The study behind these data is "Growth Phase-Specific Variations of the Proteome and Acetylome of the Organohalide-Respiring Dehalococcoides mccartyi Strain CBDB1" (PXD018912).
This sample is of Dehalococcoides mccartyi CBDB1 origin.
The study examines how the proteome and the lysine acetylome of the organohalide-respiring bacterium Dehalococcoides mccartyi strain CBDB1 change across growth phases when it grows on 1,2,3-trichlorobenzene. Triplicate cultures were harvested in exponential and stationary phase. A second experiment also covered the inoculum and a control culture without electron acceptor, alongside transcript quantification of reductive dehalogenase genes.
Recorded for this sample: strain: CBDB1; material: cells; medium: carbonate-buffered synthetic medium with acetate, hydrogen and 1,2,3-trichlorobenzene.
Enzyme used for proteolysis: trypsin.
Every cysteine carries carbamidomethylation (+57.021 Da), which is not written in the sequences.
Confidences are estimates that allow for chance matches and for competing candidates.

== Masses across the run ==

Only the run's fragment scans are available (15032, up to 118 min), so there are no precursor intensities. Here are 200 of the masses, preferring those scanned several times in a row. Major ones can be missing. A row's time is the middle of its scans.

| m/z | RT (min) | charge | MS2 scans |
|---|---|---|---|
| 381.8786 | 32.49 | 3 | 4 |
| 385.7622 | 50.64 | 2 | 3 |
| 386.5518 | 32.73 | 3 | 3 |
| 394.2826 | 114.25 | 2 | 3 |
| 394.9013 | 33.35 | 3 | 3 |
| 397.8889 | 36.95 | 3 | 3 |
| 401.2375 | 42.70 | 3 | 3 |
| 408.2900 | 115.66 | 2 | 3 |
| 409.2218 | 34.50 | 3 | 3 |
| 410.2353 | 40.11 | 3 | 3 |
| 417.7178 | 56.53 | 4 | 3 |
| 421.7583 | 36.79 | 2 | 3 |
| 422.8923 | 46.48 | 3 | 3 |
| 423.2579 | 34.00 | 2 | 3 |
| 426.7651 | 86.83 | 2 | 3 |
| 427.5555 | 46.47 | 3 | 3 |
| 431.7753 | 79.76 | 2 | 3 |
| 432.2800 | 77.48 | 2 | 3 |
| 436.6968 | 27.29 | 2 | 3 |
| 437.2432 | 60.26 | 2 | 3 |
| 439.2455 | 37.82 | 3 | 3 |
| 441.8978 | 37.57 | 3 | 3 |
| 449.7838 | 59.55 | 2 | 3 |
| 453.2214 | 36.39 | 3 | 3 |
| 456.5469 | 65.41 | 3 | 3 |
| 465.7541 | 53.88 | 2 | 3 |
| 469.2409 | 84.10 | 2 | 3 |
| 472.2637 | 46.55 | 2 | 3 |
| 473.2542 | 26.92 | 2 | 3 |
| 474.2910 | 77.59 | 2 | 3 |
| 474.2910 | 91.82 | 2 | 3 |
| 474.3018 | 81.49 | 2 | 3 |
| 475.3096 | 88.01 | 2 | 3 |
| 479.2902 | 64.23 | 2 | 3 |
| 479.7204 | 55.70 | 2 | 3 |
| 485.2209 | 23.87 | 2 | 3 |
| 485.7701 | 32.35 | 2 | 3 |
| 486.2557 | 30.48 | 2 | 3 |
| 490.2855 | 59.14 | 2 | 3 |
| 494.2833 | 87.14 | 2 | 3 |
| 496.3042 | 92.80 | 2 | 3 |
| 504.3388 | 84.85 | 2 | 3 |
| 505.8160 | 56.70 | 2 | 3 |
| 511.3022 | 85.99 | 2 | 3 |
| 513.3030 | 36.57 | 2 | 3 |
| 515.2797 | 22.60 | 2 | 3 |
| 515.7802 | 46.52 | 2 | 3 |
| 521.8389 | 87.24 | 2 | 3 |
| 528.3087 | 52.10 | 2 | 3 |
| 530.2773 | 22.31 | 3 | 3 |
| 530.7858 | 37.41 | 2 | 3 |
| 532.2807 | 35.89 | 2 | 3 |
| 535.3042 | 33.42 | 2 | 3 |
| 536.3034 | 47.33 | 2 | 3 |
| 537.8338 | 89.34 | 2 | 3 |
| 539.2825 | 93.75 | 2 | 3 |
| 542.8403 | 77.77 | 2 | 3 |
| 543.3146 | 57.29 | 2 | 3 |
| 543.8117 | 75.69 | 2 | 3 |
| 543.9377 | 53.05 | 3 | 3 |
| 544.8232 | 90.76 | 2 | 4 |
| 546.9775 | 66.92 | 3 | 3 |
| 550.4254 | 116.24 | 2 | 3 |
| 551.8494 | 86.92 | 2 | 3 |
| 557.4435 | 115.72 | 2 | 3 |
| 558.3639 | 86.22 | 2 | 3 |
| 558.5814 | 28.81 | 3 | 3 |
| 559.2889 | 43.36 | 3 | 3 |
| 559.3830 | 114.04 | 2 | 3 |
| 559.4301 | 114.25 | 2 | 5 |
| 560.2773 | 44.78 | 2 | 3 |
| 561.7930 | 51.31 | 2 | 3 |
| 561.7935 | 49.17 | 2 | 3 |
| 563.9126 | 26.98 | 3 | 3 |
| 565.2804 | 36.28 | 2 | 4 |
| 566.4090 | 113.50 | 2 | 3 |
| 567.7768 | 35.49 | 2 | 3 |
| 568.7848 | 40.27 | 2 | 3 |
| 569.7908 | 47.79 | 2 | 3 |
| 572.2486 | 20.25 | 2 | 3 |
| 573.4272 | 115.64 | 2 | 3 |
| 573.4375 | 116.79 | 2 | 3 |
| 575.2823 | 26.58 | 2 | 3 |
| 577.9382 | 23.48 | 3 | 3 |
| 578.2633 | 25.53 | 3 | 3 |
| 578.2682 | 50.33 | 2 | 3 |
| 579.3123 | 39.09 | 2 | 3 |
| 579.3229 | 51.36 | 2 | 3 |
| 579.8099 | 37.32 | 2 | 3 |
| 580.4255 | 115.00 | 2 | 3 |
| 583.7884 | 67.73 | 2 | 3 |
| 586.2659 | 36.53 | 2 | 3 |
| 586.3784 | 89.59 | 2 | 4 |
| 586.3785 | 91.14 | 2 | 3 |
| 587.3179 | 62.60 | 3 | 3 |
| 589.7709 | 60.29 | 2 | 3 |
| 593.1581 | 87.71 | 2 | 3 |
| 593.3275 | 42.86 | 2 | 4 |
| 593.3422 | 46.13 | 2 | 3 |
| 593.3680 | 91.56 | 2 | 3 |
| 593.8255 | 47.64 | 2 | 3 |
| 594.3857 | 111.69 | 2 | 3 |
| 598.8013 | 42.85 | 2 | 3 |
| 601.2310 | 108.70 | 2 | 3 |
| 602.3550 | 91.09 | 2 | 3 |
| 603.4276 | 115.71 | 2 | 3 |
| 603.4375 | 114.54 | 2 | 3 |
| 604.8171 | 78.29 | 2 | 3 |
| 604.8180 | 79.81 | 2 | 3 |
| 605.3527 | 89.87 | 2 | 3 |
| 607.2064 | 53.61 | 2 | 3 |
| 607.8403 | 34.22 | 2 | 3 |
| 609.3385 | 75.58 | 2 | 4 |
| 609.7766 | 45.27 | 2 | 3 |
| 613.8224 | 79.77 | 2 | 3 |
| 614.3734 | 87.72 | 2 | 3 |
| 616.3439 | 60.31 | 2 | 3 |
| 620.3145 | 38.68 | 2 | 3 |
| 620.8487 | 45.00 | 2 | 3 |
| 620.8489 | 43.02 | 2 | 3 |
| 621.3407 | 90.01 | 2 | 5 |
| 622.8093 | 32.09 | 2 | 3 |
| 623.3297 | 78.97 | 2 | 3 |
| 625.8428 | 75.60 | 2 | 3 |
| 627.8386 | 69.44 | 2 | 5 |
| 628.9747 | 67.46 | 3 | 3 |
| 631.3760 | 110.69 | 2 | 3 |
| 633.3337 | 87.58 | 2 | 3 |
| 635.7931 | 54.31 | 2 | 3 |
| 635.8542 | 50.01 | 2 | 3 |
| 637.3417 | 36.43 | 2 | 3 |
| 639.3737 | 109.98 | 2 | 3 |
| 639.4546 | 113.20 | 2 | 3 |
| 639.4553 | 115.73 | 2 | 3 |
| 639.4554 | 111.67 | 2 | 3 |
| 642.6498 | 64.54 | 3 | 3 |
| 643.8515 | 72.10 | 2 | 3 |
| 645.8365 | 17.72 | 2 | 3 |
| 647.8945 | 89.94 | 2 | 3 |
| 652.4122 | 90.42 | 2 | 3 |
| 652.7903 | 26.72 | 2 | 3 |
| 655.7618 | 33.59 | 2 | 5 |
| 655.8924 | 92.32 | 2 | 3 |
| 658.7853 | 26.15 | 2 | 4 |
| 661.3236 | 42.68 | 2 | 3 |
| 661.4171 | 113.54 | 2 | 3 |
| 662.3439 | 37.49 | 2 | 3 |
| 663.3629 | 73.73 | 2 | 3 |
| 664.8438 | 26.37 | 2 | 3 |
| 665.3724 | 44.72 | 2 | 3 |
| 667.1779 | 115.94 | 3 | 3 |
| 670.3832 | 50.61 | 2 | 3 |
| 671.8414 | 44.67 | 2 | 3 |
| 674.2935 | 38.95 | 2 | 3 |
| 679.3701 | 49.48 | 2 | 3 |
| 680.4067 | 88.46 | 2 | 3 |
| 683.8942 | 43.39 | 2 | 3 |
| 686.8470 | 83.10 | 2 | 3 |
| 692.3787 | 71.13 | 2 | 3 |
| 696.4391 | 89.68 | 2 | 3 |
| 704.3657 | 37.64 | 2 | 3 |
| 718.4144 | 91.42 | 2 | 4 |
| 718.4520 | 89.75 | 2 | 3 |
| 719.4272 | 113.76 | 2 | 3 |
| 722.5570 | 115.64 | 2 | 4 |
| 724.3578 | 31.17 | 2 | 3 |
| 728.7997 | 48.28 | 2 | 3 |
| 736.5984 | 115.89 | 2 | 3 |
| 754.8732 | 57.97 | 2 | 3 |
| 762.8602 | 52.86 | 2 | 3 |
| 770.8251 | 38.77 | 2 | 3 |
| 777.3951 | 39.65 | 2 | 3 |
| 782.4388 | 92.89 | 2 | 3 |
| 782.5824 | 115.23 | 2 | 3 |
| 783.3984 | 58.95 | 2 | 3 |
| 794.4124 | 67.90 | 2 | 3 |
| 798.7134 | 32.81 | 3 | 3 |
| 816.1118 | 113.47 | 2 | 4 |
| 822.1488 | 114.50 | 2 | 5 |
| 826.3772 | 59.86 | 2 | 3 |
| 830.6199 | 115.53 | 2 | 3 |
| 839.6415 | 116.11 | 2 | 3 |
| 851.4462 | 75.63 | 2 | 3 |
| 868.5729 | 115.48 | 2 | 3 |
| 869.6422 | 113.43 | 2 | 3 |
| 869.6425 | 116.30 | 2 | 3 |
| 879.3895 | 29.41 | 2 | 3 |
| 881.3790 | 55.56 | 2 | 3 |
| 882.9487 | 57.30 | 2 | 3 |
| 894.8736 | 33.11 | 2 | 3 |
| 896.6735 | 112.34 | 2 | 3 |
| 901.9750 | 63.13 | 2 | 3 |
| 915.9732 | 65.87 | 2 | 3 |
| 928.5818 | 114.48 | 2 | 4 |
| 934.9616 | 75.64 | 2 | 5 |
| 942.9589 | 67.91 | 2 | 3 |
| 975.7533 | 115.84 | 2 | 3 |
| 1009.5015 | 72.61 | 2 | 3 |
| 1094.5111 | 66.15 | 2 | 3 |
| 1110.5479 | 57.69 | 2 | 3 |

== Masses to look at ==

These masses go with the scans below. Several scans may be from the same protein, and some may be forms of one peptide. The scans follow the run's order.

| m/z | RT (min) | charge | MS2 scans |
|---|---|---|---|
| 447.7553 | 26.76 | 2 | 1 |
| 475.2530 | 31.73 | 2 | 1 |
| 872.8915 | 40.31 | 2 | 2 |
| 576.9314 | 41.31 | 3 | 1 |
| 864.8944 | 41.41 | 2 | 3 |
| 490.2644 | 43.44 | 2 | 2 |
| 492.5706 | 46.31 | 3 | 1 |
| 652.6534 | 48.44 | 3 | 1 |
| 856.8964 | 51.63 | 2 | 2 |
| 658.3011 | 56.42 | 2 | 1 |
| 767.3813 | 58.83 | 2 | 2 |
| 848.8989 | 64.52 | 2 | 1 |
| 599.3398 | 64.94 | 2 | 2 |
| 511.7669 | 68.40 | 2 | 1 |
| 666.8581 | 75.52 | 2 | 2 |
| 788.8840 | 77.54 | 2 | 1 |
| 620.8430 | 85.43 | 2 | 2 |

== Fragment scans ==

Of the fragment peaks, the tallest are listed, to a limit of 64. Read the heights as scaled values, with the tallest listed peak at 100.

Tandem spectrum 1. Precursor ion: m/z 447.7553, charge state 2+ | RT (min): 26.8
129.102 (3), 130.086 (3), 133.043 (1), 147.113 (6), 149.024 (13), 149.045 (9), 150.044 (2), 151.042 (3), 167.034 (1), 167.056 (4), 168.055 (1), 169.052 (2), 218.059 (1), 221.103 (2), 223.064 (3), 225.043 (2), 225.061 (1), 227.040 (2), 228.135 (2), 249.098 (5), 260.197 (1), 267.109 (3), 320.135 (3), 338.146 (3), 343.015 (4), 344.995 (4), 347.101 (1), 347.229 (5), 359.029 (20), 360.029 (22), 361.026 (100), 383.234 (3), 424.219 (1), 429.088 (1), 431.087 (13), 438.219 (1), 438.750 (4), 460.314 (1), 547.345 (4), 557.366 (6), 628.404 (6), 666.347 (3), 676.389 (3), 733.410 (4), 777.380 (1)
Peptide call: EHAPISIK (confidence 0.99)
Protein: 3-isopropylmalate dehydratase small subunit (leuD, A0A916KMD0)
Marked peaks: 129.102 [y1-H2O], 130.086 [y1-NH3], 147.113 [y1], 249.098 [b2-H2O], 260.197 [y2], 267.109 [b2], 320.135 [b3-H2O], 338.146 [b3], 347.229 [y3], 383.234 [y7(2+)], 438.750 [parent-H2O(2+)], 460.314 [y4], 557.366 [y5], 628.404 [y6]

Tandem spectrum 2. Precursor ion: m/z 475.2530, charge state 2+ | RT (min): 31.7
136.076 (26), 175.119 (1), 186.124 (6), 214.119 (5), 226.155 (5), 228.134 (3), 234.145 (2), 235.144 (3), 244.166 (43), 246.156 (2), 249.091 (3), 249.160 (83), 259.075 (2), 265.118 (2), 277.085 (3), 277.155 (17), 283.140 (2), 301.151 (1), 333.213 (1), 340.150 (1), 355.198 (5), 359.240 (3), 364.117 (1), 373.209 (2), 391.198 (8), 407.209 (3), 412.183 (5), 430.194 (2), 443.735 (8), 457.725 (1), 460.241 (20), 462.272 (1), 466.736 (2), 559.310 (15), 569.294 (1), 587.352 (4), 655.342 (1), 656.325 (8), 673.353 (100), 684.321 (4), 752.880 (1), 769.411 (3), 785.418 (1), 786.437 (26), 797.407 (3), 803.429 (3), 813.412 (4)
Peptide call: YLNVSEPK (confidence 0.99)
Protein: 3-isopropylmalate dehydratase small subunit (leuD, A0A916KMD0)
Marked peaks: 136.076 [imm Y], 186.124 [internal-NV-CO], 214.119 [internal-NV], 226.155 [y2-H2O], 228.134 [internal-LN], 244.166 [y2], 249.160 [a2], 277.155 [b2], 283.140 [internal-NVS-H2O], 301.151 [internal-NVS], 355.198 [y3-H2O], 373.209 [y3], 391.198 [b3], 430.194 [internal-NVSE], 460.241 [y4], 466.736 [parent-NH3(2+)], 559.310 [y5], 655.342 [y6-H2O], 656.325 [y6-NH3], 673.353 [y6], 769.411 [y7-NH3], 786.437 [y7]

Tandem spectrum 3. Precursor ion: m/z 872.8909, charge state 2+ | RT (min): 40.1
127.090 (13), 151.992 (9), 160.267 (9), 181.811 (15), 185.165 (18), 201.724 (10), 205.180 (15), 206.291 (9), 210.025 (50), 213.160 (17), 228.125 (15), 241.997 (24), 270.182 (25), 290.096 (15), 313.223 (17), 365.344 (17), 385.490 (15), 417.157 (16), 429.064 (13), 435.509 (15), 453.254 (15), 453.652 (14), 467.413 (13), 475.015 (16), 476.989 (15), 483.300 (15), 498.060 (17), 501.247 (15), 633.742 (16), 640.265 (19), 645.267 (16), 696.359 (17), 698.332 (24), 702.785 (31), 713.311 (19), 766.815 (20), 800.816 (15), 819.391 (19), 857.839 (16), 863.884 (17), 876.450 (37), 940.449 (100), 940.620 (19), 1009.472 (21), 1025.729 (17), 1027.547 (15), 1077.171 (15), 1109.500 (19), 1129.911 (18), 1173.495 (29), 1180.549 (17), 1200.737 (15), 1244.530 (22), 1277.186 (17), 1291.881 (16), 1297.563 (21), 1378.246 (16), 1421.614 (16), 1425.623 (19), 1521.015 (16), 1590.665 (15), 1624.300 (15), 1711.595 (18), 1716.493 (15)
Peptide call: LVGACAGCPM(diox)STM(ox)TLK (confidence 0.40)
Protein: NifU protein, homolog (cbdbA1730, A0A916NWB4), if the peptide is right
Marked peaks: 185.165 [a2], 213.160 [b2], 270.182 [b3], 501.247 [b5], 696.359 [y6], 702.785 [y12(2+)], 766.815 [y14(2+)], 863.884 [parent-H2O(2+)], 1109.500 [y10-CH4SO], 1173.495 [y10], 1244.530 [y11]

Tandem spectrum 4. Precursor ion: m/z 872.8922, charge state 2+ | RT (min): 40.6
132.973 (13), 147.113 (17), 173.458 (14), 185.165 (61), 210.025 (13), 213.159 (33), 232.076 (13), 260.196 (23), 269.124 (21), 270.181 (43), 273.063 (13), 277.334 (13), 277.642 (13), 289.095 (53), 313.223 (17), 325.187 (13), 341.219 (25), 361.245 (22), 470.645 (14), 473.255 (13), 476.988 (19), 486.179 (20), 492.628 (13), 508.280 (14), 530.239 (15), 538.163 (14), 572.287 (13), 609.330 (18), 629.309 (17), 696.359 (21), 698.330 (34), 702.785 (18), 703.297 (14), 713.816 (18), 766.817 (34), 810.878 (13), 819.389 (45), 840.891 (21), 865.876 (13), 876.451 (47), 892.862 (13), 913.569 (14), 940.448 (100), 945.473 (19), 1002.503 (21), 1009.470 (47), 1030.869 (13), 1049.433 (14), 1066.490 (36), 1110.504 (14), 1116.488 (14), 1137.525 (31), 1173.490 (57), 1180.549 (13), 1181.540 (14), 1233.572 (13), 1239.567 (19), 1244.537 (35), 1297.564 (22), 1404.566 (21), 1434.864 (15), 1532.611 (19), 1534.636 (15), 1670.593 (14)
Peptide call: LVGACAGCPM(diox)STM(ox)TLK (confidence 0.85)
Protein: NifU protein, homolog (cbdbA1730, A0A916NWB4)
Marked peaks: 147.113 [y1], 185.165 [a2], 213.159 [b2], 260.196 [y2], 270.181 [b3], 289.095 [internal-GAC], 313.223 [a4], 341.219 [b4], 361.245 [y3], 508.280 [y4], 572.287 [b6], 609.330 [y5], 629.309 [b7], 696.359 [y6], 702.785 [y12(2+)], 766.817 [y14(2+)], 840.891 [parent-CH4SO(2+)], 1049.433 [b10], 1116.488 [y9], 1173.490 [y10], 1244.537 [y11], 1404.566 [y12], 1532.611 [y14]

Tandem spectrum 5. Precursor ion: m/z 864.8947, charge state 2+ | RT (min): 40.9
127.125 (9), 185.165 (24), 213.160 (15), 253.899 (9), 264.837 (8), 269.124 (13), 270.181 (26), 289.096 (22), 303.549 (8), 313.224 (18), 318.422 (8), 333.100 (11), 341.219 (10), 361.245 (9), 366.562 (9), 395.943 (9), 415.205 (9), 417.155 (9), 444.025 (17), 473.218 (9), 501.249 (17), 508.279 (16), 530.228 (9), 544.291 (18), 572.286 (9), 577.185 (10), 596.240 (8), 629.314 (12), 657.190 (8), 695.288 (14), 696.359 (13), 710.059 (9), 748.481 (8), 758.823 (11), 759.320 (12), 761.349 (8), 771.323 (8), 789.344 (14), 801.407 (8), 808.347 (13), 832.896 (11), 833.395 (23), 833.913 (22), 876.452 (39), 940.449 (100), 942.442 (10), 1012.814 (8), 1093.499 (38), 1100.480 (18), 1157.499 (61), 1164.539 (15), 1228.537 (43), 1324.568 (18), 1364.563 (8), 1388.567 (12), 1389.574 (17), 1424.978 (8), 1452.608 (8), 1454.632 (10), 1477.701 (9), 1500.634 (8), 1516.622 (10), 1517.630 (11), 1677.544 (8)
Against scan 4, the neutral mass is about 16.00 Da lighter. The peaks in common include scan 4's b2, b3, b4, b6, b7, y3, y4 and y6. Moved by the same mass: scan 4's y9 to 1100.480, y10 to 1157.499, y11 to 1228.537, y12 to 1388.567, y14 to 1516.622.
Peptide call: LVGACAGCPM(ox)STM(ox)TLK (confidence 0.99)
Protein: NifU protein, homolog (cbdbA1730, A0A916NWB4)
Marked peaks: 185.165 [a2], 213.160 [b2], 270.181 [b3], 289.096 [internal-GAC], 313.224 [a4], 341.219 [b4], 361.245 [y3], 501.249 [b5], 508.279 [y4], 544.291 [a6], 572.286 [b6], 629.314 [b7], 696.359 [y6], 758.823 [y14(2+)], 759.320 [y14(2+) iso1], 761.349 [a8], 771.323 [b8-H2O], 789.344 [b8], 808.347 [y15(2+)], 832.896 [parent-CH4SO(2+)], 876.452 [y8-CH4SO], 940.449 [y8], 1093.499 [y10-CH4SO], 1100.480 [y9], 1157.499 [y10], 1164.539 [y11-CH4SO], 1228.537 [y11], 1324.568 [y12-CH4SO], 1388.567 [y12], 1389.574 [y12 iso1], 1516.622 [y14], 1517.630 [y14 iso1]

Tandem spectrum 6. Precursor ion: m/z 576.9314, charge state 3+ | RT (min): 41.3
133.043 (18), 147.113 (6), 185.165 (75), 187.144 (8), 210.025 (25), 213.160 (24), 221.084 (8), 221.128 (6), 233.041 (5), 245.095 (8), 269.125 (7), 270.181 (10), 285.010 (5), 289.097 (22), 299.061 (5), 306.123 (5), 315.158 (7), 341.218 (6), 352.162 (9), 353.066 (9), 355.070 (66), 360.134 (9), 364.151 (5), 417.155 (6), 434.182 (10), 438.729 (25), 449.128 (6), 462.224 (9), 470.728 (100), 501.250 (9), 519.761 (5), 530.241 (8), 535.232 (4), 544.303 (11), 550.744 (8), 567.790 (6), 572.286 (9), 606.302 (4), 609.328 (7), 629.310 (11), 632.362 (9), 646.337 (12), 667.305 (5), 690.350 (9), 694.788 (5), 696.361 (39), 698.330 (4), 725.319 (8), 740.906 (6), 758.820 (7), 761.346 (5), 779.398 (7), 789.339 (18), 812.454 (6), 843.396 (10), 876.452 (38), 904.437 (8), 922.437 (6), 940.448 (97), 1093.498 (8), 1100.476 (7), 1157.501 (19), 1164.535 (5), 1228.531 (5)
The same neutral mass as scan 5, in a different charge state and at about the same time. The peaks in common include scan 5's b7, b8, y6, y8, y9, y10, y11 and y14(2+).
Peptide call: LVGACAGCPM(ox)STM(ox)TLK (confidence 0.99)
Protein: NifU protein, homolog (cbdbA1730, A0A916NWB4)
Marked peaks: 133.043 [imm C(cam)], 147.113 [y1], 185.165 [a2], 213.160 [b2], 245.095 [internal-PM(ox)], 270.181 [b3], 289.097 [internal-GAC], 341.218 [b4], 360.134 [internal-GACA], 438.729 [y8-CH4SO(2+)], 449.128 [internal-CAGC], 470.728 [y8(2+)], 501.250 [b5], 550.744 [y9(2+)], 572.286 [b6], 609.328 [y5], 629.310 [b7], 632.362 [y6-CH4SO], 694.788 [y12(2+)], 696.361 [y6], 758.820 [y14(2+)], 761.346 [a8], 779.398 [y7-CH4SO], 789.339 [b8], 843.396 [y7], 876.452 [y8-CH4SO], 922.437 [y8-H2O], 940.448 [y8], 1093.498 [y10-CH4SO], 1100.476 [y9], 1157.501 [y10], 1164.535 [y11-CH4SO], 1228.531 [y11]

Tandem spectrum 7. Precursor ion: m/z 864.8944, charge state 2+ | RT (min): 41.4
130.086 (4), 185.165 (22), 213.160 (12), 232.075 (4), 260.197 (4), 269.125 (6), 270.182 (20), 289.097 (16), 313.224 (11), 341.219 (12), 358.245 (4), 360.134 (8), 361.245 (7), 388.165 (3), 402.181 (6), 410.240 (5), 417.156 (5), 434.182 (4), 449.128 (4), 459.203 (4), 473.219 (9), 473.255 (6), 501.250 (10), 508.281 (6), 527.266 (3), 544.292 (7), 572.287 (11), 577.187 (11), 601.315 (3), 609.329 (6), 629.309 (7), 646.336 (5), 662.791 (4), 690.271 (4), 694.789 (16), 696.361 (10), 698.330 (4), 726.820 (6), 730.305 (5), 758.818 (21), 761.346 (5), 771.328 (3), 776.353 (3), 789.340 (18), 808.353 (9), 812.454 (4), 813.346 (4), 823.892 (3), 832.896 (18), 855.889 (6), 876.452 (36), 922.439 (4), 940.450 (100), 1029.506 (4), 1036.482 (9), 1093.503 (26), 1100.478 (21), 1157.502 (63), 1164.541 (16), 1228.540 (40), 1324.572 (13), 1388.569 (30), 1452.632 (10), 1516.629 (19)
The same precursor as scan 5. The peaks in common include that scan's y8, y9, y10, y11, y12, y14, y14(2+) and y15(2+).
Peptide call: LVGACAGCPM(ox)STM(ox)TLK (confidence 0.99)
Protein: NifU protein, homolog (cbdbA1730, A0A916NWB4)
Marked peaks: 130.086 [y1-NH3], 185.165 [a2], 213.160 [b2], 232.075 [internal-AC], 260.197 [y2], 270.182 [b3], 289.097 [internal-GAC], 313.224 [a4], 341.219 [b4], 360.134 [internal-GACA], 361.245 [y3], 388.165 [internal-VGAC], 449.128 [internal-CAGC], 473.255 [a5], 501.250 [b5], 508.281 [y4], 544.292 [a6], 572.287 [b6], 601.315 [a7], 609.329 [y5], 629.309 [b7], 662.791 [y12-CH4SO(2+)], 694.789 [y12(2+)], 696.361 [y6], 726.820 [y14-CH4SO(2+)], 730.305 [y13(2+)], 758.818 [y14(2+)], 761.346 [a8], 771.328 [b8-H2O], 776.353 [y15-CH4SO(2+)], 789.340 [b8], 808.353 [y15(2+)], 832.896 [parent-CH4SO(2+)], 855.889 [parent-H2O(2+)], 876.452 [y8-CH4SO], 922.439 [y8-H2O], 940.450 [y8], 1036.482 [y9-CH4SO], 1093.503 [y10-CH4SO], 1100.478 [y9], 1157.502 [y10], 1164.541 [y11-CH4SO], 1228.540 [y11], 1324.572 [y12-CH4SO], 1388.569 [y12], 1452.632 [y14-CH4SO], 1516.629 [y14]

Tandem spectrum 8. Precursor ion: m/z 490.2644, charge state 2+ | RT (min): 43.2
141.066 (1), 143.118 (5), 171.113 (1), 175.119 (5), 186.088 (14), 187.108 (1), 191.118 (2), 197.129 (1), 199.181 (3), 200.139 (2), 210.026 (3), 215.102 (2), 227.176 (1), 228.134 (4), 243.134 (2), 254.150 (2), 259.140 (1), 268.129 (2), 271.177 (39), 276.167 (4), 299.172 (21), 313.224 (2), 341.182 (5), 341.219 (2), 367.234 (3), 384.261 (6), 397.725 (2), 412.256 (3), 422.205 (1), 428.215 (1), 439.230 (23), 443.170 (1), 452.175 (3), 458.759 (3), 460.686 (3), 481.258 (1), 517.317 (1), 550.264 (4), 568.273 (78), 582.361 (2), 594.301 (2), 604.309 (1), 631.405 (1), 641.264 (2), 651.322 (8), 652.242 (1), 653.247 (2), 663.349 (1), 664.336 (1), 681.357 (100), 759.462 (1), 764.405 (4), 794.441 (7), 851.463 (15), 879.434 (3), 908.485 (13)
Peptide call: AGGLIEYTR (confidence 0.99)
Protein: 3-isopropylmalate dehydratase small subunit (leuD, A0A916KMD0)
Marked peaks: 143.118 [internal-GL-CO], 171.113 [internal-GL], 175.119 [y1], 186.088 [b3], 199.181 [internal-LI-CO], 227.176 [internal-LI], 228.134 [internal-GGL], 243.134 [internal-IE], 259.140 [y2-NH3], 271.177 [a4], 276.167 [y2], 299.172 [b4], 341.182 [y5(2+)], 341.219 [internal-GGLI], 384.261 [a5], 397.725 [y6(2+)], 412.256 [b5], 422.205 [y3-NH3], 439.230 [y3], 481.258 [parent-H2O(2+)], 550.264 [y4-H2O], 568.273 [y4], 663.349 [y5-H2O], 664.336 [y5-NH3], 681.357 [y5], 794.441 [y6], 851.463 [y7], 908.485 [y8]

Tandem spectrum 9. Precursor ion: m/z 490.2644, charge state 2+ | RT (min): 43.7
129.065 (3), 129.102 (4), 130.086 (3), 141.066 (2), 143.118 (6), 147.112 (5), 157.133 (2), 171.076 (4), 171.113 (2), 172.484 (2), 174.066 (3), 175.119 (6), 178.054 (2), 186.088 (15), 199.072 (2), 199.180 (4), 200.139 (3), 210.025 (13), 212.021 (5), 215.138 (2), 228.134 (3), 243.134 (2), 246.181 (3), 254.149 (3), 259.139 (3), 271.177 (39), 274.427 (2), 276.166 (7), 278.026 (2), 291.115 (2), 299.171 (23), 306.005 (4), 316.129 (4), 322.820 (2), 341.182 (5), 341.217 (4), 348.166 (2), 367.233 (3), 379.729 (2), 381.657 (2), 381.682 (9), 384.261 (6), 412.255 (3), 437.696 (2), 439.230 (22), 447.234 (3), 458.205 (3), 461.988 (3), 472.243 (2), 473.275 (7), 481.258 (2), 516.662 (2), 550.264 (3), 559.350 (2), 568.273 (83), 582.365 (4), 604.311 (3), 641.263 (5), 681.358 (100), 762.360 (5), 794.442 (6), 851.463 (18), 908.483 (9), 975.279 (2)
The same precursor as scan 8. The peaks in common include scan 8's y2, y3, y4, y5, y5(2+), y6, y7 and y8.
Peptide call: AGGLIEYTR (confidence 0.99)
Protein: 3-isopropylmalate dehydratase small subunit (leuD, A0A916KMD0)
Marked peaks: 129.065 [b2], 143.118 [internal-GL-CO], 171.113 [internal-GL], 175.119 [y1], 186.088 [b3], 215.138 [internal-IE-CO], 228.134 [internal-GGL], 243.134 [internal-IE], 259.139 [y2-NH3], 271.177 [a4], 276.166 [y2], 299.171 [b4], 341.182 [y5(2+)], 341.217 [internal-GGLI], 384.261 [a5], 412.255 [b5], 439.230 [y3], 481.258 [parent-H2O(2+)], 550.264 [y4-H2O], 568.273 [y4], 681.358 [y5], 794.442 [y6], 851.463 [y7], 908.483 [y8]

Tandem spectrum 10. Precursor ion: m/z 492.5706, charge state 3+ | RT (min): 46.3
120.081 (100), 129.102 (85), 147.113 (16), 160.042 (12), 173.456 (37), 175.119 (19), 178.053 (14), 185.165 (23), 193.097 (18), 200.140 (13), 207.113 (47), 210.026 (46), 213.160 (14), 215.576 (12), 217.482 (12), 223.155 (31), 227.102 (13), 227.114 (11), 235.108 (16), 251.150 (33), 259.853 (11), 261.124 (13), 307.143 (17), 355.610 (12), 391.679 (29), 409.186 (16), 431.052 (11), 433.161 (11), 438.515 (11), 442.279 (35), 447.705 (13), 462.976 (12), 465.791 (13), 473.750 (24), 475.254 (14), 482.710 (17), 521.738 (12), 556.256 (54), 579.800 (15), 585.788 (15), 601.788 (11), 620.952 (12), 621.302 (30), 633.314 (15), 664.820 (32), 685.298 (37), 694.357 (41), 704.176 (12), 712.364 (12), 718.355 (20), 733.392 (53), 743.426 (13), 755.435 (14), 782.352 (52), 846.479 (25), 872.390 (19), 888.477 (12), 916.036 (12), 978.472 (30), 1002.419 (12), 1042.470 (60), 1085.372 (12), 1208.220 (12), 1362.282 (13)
Peptide call: FSAKPYPEFM(ox)SR (confidence 0.99)
Protein: 3-isopropylmalate dehydratase small subunit (leuD, A0A916KMD0)
Marked peaks: 120.081 [imm F], 175.119 [y1], 207.113 [a2], 235.108 [b2], 391.679 [y6(2+)], 409.186 [y3], 521.738 [y8(2+)], 556.256 [y4], 585.788 [y9(2+)], 621.302 [y10(2+)], 664.820 [y11(2+)], 685.298 [y5], 694.357 [b6], 718.355 [y6-CH4SO], 782.352 [y6], 978.472 [y8-CH4SO], 1042.470 [y8]

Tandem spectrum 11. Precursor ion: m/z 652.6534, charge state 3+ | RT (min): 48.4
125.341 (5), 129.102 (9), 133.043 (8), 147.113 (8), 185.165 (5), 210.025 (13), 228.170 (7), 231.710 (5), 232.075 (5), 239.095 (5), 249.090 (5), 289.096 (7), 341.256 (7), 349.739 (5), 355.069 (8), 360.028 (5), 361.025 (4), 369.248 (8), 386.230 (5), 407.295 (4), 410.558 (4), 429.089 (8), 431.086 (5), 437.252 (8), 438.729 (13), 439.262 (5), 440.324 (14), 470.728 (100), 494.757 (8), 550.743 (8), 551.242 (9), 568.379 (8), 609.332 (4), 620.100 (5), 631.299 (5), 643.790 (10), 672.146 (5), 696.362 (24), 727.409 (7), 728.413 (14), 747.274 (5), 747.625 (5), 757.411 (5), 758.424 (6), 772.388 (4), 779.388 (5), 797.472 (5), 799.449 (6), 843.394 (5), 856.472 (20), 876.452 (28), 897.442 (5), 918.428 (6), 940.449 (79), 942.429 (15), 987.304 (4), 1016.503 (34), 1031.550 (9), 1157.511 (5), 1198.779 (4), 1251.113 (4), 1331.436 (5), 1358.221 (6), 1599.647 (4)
Against scan 5, this peptide measures about 227.16 Da heavier. Shared peaks include that scan's y6, y8 and y10. Shifted by that mass: scan 5's b2 to 440.324 (b4 here), b4 to 568.379 (b6 here), b5 to 728.413 (b7 here), b6 to 799.449 (b8 here), b7 to 856.472 (b9 here).
Peptide call: VKLVGACAGCPM(ox)STM(ox)TLK (confidence 0.99)
Protein: NifU protein, homolog (cbdbA1730, A0A916NWB4)
Marked peaks: 129.102 [y1-H2O], 133.043 [imm C(cam)], 147.113 [y1], 228.170 [b2], 232.075 [internal-AC], 249.090 [internal-TM(ox)], 289.096 [internal-GAC], 341.256 [b3], 438.729 [y8-CH4SO(2+)], 440.324 [b4], 470.728 [y8(2+)], 550.743 [y9(2+)], 551.242 [y9(2+) iso1], 568.379 [b6], 609.332 [y5], 696.362 [y6], 728.413 [b7], 799.449 [b8], 843.394 [y7], 856.472 [b9], 876.452 [y8-CH4SO], 940.449 [y8], 1016.503 [b10], 1157.511 [y10]

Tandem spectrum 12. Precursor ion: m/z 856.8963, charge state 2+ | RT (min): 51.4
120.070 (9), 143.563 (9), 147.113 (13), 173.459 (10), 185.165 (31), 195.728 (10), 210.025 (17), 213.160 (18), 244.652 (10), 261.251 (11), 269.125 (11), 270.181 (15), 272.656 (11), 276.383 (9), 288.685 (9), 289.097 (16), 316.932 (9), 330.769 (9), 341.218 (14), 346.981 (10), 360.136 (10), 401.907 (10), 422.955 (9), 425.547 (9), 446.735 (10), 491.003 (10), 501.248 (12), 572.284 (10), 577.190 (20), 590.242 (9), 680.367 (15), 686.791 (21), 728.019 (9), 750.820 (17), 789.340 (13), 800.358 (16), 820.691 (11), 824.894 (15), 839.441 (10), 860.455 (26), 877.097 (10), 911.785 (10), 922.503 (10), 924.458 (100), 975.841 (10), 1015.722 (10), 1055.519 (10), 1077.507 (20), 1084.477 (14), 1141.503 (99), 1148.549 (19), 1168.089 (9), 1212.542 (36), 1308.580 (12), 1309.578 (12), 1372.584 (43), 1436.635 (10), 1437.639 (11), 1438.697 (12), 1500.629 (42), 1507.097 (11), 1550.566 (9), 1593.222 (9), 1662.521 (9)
Against scan 6, this peptide measures about 15.99 Da lighter. Shared peaks include that scan's b2, b3, b4, b5, b6, b8 and y1. Shifted by that mass: that scan's y6 to 680.367, y8 to 924.458, y9 to 1084.477, y10 to 1141.503, y11 to 1212.542.
Peptide call: LVGACAGCPM(ox)STMTLK (confidence 0.95)
Protein: NifU protein, homolog (cbdbA1730, A0A916NWB4)
Marked peaks: 147.113 [y1], 185.165 [a2], 213.160 [b2], 270.181 [b3], 289.097 [internal-GAC], 341.218 [b4], 360.136 [internal-GACA], 501.248 [b5], 572.284 [b6], 680.367 [y6], 686.791 [y12(2+)], 750.820 [y14(2+)], 789.340 [b8], 800.358 [y15(2+)], 824.894 [parent-CH4SO(2+)], 860.455 [y8-CH4SO], 924.458 [y8], 1077.507 [y10-CH4SO], 1084.477 [y9], 1141.503 [y10], 1148.549 [y11-CH4SO], 1212.542 [y11], 1308.580 [y12-CH4SO], 1309.578 [y12-CH4SO iso1], 1372.584 [y12], 1436.635 [y14-CH4SO], 1437.639 [y14-CH4SO iso1], 1500.629 [y14]

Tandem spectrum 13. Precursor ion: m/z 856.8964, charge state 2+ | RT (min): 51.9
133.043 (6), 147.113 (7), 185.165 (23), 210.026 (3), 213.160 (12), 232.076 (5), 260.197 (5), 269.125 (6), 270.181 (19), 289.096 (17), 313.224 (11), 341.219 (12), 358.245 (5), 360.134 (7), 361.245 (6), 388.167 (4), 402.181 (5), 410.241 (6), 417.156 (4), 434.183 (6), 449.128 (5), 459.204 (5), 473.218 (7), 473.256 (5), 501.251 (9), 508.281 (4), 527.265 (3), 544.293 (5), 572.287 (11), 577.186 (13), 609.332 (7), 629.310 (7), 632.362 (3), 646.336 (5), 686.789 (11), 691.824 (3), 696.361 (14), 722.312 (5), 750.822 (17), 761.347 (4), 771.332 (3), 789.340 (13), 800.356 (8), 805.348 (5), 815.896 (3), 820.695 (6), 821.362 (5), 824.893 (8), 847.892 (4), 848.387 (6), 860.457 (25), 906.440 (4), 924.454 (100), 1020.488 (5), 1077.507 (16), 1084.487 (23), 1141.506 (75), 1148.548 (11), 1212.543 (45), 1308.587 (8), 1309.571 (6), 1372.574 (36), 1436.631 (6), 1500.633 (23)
Same precursor as scan 12. A modification may sit on another residue here, which would move the fragments between the two sites. Shared peaks include that scan's y9, y10, y11, y12, y12(2+), y14, y14(2+) and y15(2+).
Peptide call: LVGACAGCPMSTM(ox)TLK (confidence 0.99)
Protein: NifU protein, homolog (cbdbA1730, A0A916NWB4)
Marked peaks: 133.043 [imm C(cam)], 147.113 [y1], 185.165 [a2], 213.160 [b2], 232.076 [internal-AC], 260.197 [y2], 270.181 [b3], 289.096 [internal-GAC], 313.224 [a4], 341.219 [b4], 360.134 [internal-GACA], 361.245 [y3], 388.167 [internal-VGAC], 449.128 [internal-CAGC], 473.256 [a5], 501.251 [b5], 508.281 [y4], 544.293 [a6], 572.287 [b6], 609.332 [y5], 629.310 [b7], 632.362 [y6-CH4SO], 686.789 [y12(2+)], 696.361 [y6], 722.312 [y13(2+)], 750.822 [y14(2+)], 761.347 [a8], 771.332 [b8-H2O], 789.340 [b8], 800.356 [y15(2+)], 824.893 [parent-CH4SO(2+)], 847.892 [parent-H2O(2+)], 848.387 [parent-NH3(2+)], 860.457 [y8-CH4SO], 906.440 [y8-H2O], 924.454 [y8], 1020.488 [y9-CH4SO], 1077.507 [y10-CH4SO], 1084.487 [y9], 1141.506 [y10], 1148.548 [y11-CH4SO], 1212.543 [y11], 1372.574 [y12], 1436.631 [y14-CH4SO], 1500.633 [y14]

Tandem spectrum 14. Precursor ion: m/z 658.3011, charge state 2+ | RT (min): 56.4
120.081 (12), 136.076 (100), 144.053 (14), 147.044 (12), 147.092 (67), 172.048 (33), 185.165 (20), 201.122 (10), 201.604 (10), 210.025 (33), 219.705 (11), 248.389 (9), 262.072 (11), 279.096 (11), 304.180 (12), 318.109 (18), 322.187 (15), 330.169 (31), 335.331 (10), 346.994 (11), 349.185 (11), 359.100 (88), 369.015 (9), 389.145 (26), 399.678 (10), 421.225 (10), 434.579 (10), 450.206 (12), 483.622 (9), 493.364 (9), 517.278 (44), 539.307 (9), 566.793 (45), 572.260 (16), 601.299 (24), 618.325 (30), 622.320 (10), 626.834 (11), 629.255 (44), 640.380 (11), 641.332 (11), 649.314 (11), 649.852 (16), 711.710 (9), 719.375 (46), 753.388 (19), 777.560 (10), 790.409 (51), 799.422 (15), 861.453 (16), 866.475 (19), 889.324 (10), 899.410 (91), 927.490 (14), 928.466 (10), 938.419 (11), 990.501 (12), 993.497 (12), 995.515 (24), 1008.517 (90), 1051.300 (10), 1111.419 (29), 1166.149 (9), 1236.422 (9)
Peptide call: unidentified

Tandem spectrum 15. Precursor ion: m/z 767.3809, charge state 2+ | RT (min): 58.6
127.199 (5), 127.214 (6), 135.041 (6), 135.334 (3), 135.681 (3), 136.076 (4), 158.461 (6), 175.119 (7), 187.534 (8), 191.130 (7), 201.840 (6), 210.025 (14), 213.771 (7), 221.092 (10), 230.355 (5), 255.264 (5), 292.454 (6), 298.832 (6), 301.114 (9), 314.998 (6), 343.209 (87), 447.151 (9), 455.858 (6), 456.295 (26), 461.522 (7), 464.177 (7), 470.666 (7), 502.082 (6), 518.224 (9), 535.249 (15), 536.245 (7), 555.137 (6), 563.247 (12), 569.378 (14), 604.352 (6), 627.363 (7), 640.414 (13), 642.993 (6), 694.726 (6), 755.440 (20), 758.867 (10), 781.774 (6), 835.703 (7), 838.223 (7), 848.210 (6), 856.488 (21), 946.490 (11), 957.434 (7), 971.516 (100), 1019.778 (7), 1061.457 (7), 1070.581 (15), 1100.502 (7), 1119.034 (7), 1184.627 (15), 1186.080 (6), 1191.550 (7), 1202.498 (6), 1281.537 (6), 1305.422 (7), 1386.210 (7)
Peptide call: YGENVDTDAIIPAR (confidence 0.99)
Protein: 3-isopropylmalate dehydratase small subunit (leuD, A0A916KMD0)
Marked peaks: 136.076 [imm Y], 175.119 [y1], 221.092 [b2], 301.114 [internal-GEN], 343.209 [y3], 447.151 [b4-NH3], 456.295 [y4], 464.177 [b4], 535.249 [a5], 563.247 [b5], 569.378 [y5], 640.414 [y6], 755.440 [y7], 758.867 [parent-NH3(2+)], 856.488 [y8], 971.516 [y9], 1070.581 [y10], 1184.627 [y11], 1191.550 [b11]

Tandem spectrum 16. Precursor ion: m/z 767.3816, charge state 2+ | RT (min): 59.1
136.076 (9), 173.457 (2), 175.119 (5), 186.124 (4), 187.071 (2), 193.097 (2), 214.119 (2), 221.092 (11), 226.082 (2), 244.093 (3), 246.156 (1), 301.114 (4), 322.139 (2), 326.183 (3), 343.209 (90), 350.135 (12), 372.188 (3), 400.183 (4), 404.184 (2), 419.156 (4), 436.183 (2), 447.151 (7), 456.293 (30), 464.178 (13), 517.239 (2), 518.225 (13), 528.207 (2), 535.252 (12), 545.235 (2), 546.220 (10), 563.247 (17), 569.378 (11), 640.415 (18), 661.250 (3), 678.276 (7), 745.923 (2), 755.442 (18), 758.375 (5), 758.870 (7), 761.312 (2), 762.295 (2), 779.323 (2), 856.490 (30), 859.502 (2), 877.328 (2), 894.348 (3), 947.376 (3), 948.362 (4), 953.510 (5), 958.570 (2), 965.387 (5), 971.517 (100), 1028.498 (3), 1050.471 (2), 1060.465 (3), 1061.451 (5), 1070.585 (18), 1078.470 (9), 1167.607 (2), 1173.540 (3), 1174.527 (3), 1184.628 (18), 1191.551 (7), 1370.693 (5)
Same precursor as scan 15. Recurring here: that scan's y4, y5, y6, y7, y8, y9, y10 and y11.
Peptide call: YGENVDTDAIIPAR (confidence 0.99)
Protein: 3-isopropylmalate dehydratase small subunit (leuD, A0A916KMD0)
Marked peaks: 136.076 [imm Y], 175.119 [y1], 186.124 [internal-NV-CO], 187.071 [internal-GE], 193.097 [a2], 214.119 [internal-NV], 221.092 [b2], 226.082 [internal-EN-H2O], 244.093 [internal-EN], 246.156 [y2], 301.114 [internal-GEN], 322.139 [a3], 326.183 [y3-NH3], 343.209 [y3], 350.135 [b3], 400.183 [internal-GENV], 436.183 [a4], 447.151 [b4-NH3], 456.293 [y4], 464.178 [b4], 535.252 [a5], 545.235 [b5-H2O], 546.220 [b5-NH3], 563.247 [b5], 569.378 [y5], 640.415 [y6], 661.250 [b6-NH3], 678.276 [b6], 755.442 [y7], 758.375 [parent-H2O(2+)], 758.870 [parent-NH3(2+)], 761.312 [b7-H2O], 762.295 [b7-NH3], 779.323 [b7], 856.490 [y8], 877.328 [b8-NH3], 894.348 [b8], 947.376 [b9-H2O], 948.362 [b9-NH3], 953.510 [y9-H2O], 965.387 [b9], 971.517 [y9], 1050.471 [a10], 1060.465 [b10-H2O], 1061.451 [b10-NH3], 1070.585 [y10], 1078.470 [b10], 1167.607 [y11-NH3], 1173.540 [b11-H2O], 1174.527 [b11-NH3], 1184.628 [y11], 1191.551 [b11], 1370.693 [y13]

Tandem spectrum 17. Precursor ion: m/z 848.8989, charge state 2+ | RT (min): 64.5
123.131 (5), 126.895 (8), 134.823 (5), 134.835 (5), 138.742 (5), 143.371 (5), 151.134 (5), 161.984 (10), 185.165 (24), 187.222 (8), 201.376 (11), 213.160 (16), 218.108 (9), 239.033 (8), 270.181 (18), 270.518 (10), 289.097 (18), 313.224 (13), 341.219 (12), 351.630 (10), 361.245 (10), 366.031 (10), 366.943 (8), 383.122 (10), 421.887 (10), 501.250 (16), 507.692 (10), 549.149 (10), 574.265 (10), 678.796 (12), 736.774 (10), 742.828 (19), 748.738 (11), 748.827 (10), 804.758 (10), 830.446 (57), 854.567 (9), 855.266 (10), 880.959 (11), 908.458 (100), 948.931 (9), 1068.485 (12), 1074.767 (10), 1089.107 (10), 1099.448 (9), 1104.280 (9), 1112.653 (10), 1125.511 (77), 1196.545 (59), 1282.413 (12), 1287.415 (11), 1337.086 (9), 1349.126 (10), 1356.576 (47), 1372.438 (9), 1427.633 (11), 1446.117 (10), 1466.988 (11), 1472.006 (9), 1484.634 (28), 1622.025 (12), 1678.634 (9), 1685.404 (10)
Compared with scan 12, the neutral mass is about 15.99 Da lighter. The peaks in common include scan 12's b2, b3, b4 and b5. Shifted by that mass: that scan's y8 to 908.458, y9 to 1068.485, y10 to 1125.511, y11 to 1196.545, y12 to 1356.576.
Peptide call: LVGACAGCPMSTMTLK (confidence 0.99)
Protein: NifU protein, homolog (cbdbA1730, A0A916NWB4)
Marked peaks: 185.165 [a2], 213.160 [b2], 270.181 [b3], 289.097 [internal-GAC], 313.224 [a4], 341.219 [b4], 361.245 [y3], 501.250 [b5], 678.796 [y12(2+)], 742.828 [y14(2+)], 908.458 [y8], 1068.485 [y9], 1125.511 [y10], 1196.545 [y11], 1356.576 [y12], 1484.634 [y14]

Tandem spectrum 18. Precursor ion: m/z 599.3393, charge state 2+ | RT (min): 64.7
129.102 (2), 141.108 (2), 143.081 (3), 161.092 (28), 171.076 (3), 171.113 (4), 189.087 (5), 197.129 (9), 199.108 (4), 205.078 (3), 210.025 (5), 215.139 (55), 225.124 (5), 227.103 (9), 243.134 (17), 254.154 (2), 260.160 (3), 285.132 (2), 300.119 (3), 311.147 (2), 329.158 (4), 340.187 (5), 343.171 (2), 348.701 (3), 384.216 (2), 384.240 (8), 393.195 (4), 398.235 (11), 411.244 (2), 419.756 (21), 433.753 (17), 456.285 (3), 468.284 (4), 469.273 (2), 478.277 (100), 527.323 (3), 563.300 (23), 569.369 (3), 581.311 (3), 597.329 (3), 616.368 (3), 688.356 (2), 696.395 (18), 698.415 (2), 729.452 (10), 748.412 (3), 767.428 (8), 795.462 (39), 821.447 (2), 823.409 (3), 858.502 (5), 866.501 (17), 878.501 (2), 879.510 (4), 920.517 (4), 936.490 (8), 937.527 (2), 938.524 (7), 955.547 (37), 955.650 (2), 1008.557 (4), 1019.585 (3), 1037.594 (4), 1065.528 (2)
Peptide call: EIPEIKEVVAA (confidence 0.99)
Protein: NifU protein, homolog (cbdbA1730, A0A916NWB4)
Marked peaks: 143.081 [y2-H2O], 161.092 [y2], 171.113 [internal-VA], 199.108 [internal-PE-CO], 215.139 [a2], 225.124 [b2-H2O], 227.103 [internal-PE], 243.134 [b2], 260.160 [y3], 340.187 [b3], 456.285 [internal-KEVV], 468.284 [internal-PEIK], 469.273 [y9-H2O(2+)], 478.277 [y9(2+)], 597.329 [internal-PEIKE], 616.368 [y6], 696.395 [internal-PEIKEV], 729.452 [y7], 821.447 [b7-H2O], 858.502 [y8], 920.517 [b8-H2O], 938.524 [b8], 955.547 [y9], 1019.585 [b9-H2O], 1037.594 [b9]

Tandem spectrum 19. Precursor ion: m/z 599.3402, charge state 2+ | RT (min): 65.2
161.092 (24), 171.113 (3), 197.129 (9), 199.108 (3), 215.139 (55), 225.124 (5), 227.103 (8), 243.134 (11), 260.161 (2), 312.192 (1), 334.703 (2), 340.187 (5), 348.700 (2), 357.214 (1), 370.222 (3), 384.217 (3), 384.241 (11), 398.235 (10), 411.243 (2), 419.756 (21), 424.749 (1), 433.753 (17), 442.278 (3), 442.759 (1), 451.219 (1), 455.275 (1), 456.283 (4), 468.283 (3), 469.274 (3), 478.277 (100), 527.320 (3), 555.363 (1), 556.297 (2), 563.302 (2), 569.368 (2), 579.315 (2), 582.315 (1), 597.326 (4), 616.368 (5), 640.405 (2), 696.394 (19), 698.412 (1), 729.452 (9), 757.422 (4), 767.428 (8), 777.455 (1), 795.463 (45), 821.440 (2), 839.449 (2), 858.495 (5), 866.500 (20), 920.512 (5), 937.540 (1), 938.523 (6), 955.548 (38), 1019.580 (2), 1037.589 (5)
The same precursor as scan 18. Recurring here: scan 18's b9, y2, y3, y6, y7, y8, y9 and y9(2+).
Peptide call: EIPEIKEVVAA (confidence 0.99)
Protein: NifU protein, homolog (cbdbA1730, A0A916NWB4)
Marked peaks: 161.092 [y2], 171.113 [internal-VA], 199.108 [internal-PE-CO], 215.139 [a2], 225.124 [b2-H2O], 227.103 [internal-PE], 243.134 [b2], 260.161 [y3], 312.192 [a3], 340.187 [b3], 357.214 [internal-KEV], 451.219 [b4-H2O], 456.283 [internal-KEVV], 468.283 [internal-PEIK], 469.274 [y9-H2O(2+)], 478.277 [y9(2+)], 582.315 [b5], 597.326 [internal-PEIKE], 616.368 [y6], 696.394 [internal-PEIKEV], 729.452 [y7], 821.440 [b7-H2O], 839.449 [b7], 858.495 [y8], 920.512 [b8-H2O], 937.540 [y9-H2O], 938.523 [b8], 955.548 [y9], 1019.580 [b9-H2O], 1037.589 [b9]

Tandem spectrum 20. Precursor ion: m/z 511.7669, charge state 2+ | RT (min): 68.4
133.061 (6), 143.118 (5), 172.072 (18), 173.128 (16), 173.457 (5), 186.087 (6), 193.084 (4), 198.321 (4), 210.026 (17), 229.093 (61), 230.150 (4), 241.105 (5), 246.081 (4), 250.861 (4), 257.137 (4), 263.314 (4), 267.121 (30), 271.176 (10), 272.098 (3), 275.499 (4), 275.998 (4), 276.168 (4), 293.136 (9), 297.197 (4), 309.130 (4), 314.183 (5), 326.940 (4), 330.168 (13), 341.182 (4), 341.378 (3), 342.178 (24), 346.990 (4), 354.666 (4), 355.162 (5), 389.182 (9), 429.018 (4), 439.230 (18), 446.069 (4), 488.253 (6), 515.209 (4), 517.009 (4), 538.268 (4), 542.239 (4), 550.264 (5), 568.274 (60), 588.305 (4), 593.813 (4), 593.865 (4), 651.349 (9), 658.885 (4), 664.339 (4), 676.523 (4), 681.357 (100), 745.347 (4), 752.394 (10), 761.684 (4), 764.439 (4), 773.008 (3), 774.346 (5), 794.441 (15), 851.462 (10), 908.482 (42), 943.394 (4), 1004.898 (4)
Compared with scan 8, the neutral mass is about 43.00 Da heavier. Recurring here: scan 8's y2, y3, y4, y5, y5(2+), y6, y7 and y8. Moved by the same mass: that scan's b3 to 229.093, b4 to 342.178.
Peptide call: (carb)-AGGLIEYTR (confidence 0.90)
Protein: 3-isopropylmalate dehydratase small subunit (leuD, A0A916KMD0)
Marked peaks: 172.072 [b2], 229.093 [b3], 276.168 [y2], 314.183 [a4], 341.182 [y5(2+)], 342.178 [b4], 439.230 [y3], 550.264 [y4-H2O], 568.274 [y4], 681.357 [y5], 794.441 [y6], 851.462 [y7], 908.482 [y8]

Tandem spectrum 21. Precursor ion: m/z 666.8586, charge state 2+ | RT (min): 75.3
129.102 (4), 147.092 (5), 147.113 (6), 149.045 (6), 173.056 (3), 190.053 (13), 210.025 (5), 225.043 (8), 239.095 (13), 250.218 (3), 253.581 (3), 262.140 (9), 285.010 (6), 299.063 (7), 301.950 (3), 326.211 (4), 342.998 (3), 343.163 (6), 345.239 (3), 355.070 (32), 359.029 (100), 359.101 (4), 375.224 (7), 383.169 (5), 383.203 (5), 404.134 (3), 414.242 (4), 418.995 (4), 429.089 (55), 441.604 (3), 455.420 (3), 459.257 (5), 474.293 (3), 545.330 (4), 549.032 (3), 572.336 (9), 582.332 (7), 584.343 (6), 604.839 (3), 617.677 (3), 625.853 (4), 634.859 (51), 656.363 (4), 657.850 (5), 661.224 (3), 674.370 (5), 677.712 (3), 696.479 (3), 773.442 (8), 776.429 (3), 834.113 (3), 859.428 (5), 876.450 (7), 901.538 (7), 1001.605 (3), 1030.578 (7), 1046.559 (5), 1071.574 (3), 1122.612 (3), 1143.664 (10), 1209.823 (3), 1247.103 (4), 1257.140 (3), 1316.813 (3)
Peptide call: (ac)-M(ox)LEKVEAVLDK (confidence 0.99)
Protein: NifU protein, homolog (cbdbA1730, A0A916NWB4)
Marked peaks: 129.102 [y1-H2O], 147.113 [y1], 190.053 [b1], 262.140 [y2], 375.224 [y3], 474.293 [y4], 545.330 [y5], 572.336 [y10(2+)], 634.859 [parent-CH4SO(2+)], 656.363 [y6-H2O], 657.850 [parent-H2O(2+)], 674.370 [y6], 773.442 [y7], 859.428 [b7], 901.538 [y8], 1030.578 [y9], 1071.574 [b9], 1122.612 [b10-CH4SO], 1143.664 [y10]

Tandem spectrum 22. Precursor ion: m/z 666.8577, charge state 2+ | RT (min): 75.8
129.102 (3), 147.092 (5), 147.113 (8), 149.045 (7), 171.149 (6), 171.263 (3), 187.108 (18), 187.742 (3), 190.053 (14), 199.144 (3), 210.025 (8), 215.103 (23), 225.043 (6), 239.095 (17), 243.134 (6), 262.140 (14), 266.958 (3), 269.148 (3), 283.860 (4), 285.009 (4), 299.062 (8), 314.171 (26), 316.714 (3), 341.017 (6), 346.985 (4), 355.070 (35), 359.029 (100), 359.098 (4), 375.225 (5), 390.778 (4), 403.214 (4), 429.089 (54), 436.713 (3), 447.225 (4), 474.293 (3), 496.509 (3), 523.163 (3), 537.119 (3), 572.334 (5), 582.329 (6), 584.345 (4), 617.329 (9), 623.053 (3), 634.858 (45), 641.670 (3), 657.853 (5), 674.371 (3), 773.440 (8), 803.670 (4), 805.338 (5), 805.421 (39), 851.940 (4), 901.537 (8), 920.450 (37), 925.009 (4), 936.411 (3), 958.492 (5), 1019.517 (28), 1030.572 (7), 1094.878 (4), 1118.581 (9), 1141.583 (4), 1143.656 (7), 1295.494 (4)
Same precursor as scan 21. Recurring here: that scan's y3, y4, y6, y7, y8, y9, y10 and y10(2+).
Peptide call: (ac)-M(ox)LEKVEAVLDK (confidence 0.90)
Protein: NifU protein, homolog (cbdbA1730, A0A916NWB4)
Marked peaks: 129.102 [y1-H2O], 147.113 [y1], 190.053 [b1], 262.140 [y2], 375.225 [y3], 474.293 [y4], 572.334 [y10(2+)], 634.858 [parent-CH4SO(2+)], 657.853 [parent-H2O(2+)], 674.371 [y6], 773.440 [y7], 901.537 [y8], 958.492 [b8], 1030.572 [y9], 1143.656 [y10]

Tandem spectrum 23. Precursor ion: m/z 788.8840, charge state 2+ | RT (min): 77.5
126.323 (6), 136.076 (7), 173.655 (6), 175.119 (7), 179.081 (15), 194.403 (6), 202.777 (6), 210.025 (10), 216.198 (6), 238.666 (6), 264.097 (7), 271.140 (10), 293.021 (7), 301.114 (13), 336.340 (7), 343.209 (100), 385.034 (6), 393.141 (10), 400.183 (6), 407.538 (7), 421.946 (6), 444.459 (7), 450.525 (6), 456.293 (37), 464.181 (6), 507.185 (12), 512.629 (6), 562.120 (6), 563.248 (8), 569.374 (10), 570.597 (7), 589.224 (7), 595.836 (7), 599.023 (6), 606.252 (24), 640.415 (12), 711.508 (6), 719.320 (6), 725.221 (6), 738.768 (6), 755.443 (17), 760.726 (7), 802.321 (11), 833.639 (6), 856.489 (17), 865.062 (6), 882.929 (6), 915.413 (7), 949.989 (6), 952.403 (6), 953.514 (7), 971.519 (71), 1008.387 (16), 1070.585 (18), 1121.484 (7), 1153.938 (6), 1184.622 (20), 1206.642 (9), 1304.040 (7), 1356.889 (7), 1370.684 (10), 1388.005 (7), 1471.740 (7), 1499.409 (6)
Compared with scan 16, this peptide measures about 43.00 Da heavier. Recurring here: scan 16's y5, y6, y7, y8, y9, y10, y11 and y13. Moved by the same mass: scan 16's b2 to 264.097, b3 to 393.141, b4 to 507.185, b5 to 606.252, b9 to 1008.387.
Peptide call: (carb)-YGENVDTDAIIPAR (confidence 0.85)
Protein: 3-isopropylmalate dehydratase small subunit (leuD, A0A916KMD0)
Marked peaks: 136.076 [imm Y], 175.119 [y1], 179.081 [a1], 264.097 [b2], 301.114 [internal-GEN], 343.209 [y3], 393.141 [b3], 400.183 [internal-GENV], 456.293 [y4], 507.185 [b4], 569.374 [y5], 589.224 [b5-NH3], 606.252 [b5], 640.415 [y6], 755.443 [y7], 856.489 [y8], 953.514 [y9-H2O], 971.519 [y9], 1008.387 [b9], 1070.585 [y10], 1121.484 [b10], 1184.622 [y11], 1370.684 [y13]

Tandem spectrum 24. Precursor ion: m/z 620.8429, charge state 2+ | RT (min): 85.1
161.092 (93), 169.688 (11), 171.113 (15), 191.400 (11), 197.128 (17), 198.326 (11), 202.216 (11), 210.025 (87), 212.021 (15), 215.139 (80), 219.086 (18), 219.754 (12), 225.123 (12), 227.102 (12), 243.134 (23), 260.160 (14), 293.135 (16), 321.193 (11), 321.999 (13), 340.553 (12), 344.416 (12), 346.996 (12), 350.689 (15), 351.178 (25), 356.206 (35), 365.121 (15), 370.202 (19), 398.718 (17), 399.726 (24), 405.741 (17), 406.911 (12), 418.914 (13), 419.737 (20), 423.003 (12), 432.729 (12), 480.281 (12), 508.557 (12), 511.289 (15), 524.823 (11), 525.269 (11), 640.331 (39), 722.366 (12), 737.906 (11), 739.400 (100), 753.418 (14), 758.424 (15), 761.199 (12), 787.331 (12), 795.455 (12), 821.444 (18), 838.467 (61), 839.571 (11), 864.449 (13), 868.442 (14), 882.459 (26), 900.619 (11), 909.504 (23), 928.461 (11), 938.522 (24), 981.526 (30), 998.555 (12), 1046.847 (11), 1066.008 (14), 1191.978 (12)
Against scan 19, the neutral mass is about 43.01 Da heavier. The peaks in common include that scan's b2, y2 and y3. Moved by the same mass: scan 19's b7 to 882.459, b8 to 981.526, y9 to 998.555.
Peptide call: EIPEIK(carb)EVVAA (confidence 0.90)
Protein: NifU protein, homolog (cbdbA1730, A0A916NWB4)
Marked peaks: 161.092 [y2], 215.139 [a2], 225.123 [b2-H2O], 243.134 [b2], 260.160 [y3], 432.729 [b7-H2O(2+)], 511.289 [internal-PEIK(carb)], 640.331 [internal-PEIK(carb)E], 739.400 [internal-PEIK(carb)EV], 753.418 [b6], 864.449 [b7-H2O], 882.459 [b7], 981.526 [b8], 998.555 [y9]

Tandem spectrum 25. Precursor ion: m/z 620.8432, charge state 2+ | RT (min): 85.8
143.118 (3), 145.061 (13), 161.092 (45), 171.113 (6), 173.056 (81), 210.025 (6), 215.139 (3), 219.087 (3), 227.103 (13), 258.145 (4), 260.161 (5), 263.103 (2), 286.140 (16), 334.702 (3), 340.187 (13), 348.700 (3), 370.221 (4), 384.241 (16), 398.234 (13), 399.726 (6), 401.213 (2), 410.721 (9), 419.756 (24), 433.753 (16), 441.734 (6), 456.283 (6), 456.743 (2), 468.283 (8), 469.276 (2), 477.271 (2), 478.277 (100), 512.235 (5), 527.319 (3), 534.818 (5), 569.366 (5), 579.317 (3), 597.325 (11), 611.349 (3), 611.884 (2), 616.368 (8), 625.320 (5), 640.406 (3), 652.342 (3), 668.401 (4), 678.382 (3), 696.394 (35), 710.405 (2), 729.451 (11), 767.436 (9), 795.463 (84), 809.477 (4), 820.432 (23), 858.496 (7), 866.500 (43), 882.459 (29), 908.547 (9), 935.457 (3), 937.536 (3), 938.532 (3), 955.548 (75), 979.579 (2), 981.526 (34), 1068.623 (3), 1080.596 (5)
The same precursor as scan 24. A modification may sit on another residue here, which would move the fragments between the two sites. Shared peaks include that scan's b7, b8, y2 and y3.
Peptide call: (carb)-EIPEIKEVVAA (confidence 0.90)
Protein: NifU protein, homolog (cbdbA1730, A0A916NWB4)
Marked peaks: 143.118 [internal-VA-CO], 145.061 [a1], 161.092 [y2], 171.113 [internal-VA], 173.056 [b1], 227.103 [internal-PE], 258.145 [a2], 260.161 [y3], 286.140 [b2], 340.187 [internal-IPE], 441.734 [b7(2+)], 456.283 [internal-KEVV], 468.283 [internal-PEIK], 469.276 [y9-H2O(2+)], 478.277 [y9(2+)], 512.235 [b4], 534.818 [y10(2+)], 597.325 [a5], 616.368 [y6], 625.320 [b5], 696.394 [internal-PEIKEV], 729.451 [y7], 858.496 [y8], 882.459 [b7], 937.536 [y9-H2O], 955.548 [y9], 981.526 [b8], 1068.623 [y10], 1080.596 [b9]

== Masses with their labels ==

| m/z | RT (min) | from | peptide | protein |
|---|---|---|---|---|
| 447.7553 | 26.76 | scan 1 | EHAPISIK | leuD |
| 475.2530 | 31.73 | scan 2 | YLNVSEPK | leuD |
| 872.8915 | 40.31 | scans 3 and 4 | LVGACAGCPM(diox)STM(ox)TLK | NifU protein, homolog (A0A916NWB4) |
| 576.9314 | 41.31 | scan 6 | LVGACAGCPM(ox)STM(ox)TLK | NifU protein, homolog (A0A916NWB4) |
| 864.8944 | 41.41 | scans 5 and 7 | LVGACAGCPM(ox)STM(ox)TLK | NifU protein, homolog (A0A916NWB4) |
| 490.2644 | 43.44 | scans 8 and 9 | AGGLIEYTR | leuD |
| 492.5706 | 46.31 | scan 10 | FSAKPYPEFM(ox)SR | leuD |
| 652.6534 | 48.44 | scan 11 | VKLVGACAGCPM(ox)STM(ox)TLK | NifU protein, homolog (A0A916NWB4) |
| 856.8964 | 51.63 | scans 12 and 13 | LVGACAGCPMSTM(ox)TLK | NifU protein, homolog (A0A916NWB4) |
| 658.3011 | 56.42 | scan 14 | unassigned | - |
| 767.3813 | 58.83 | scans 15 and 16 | YGENVDTDAIIPAR | leuD |
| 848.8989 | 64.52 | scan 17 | LVGACAGCPMSTMTLK | NifU protein, homolog (A0A916NWB4) |
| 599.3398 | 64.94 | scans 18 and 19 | EIPEIKEVVAA | NifU protein, homolog (A0A916NWB4) |
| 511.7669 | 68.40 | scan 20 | (carb)-AGGLIEYTR | leuD |
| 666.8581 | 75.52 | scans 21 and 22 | (ac)-M(ox)LEKVEAVLDK | NifU protein, homolog (A0A916NWB4) |
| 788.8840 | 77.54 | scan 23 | (carb)-YGENVDTDAIIPAR | leuD |
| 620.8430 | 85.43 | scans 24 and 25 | (carb)-EIPEIKEVVAA | NifU protein, homolog (A0A916NWB4) |

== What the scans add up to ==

- Scans 1, 2, 8, 9, 10, 15, 16, 20 and 23: 5 peptides of 3-isopropylmalate dehydratase small subunit (leuD, A0A916KMD0). These scans cover residues 9-30, 67-74, 135-146 and 150-158 of its 166 residues.
- Scans 4, 5, 6, 7, 11, 12, 13, 17, 18, 19, 21, 22, 24 and 25: 4 peptides of NifU protein, homolog (cbdbA1730, A0A916NWB4). These scans cover residues 1-11, 35-52 and 62-72 of its 72 residues. Scan 3 may belong here too.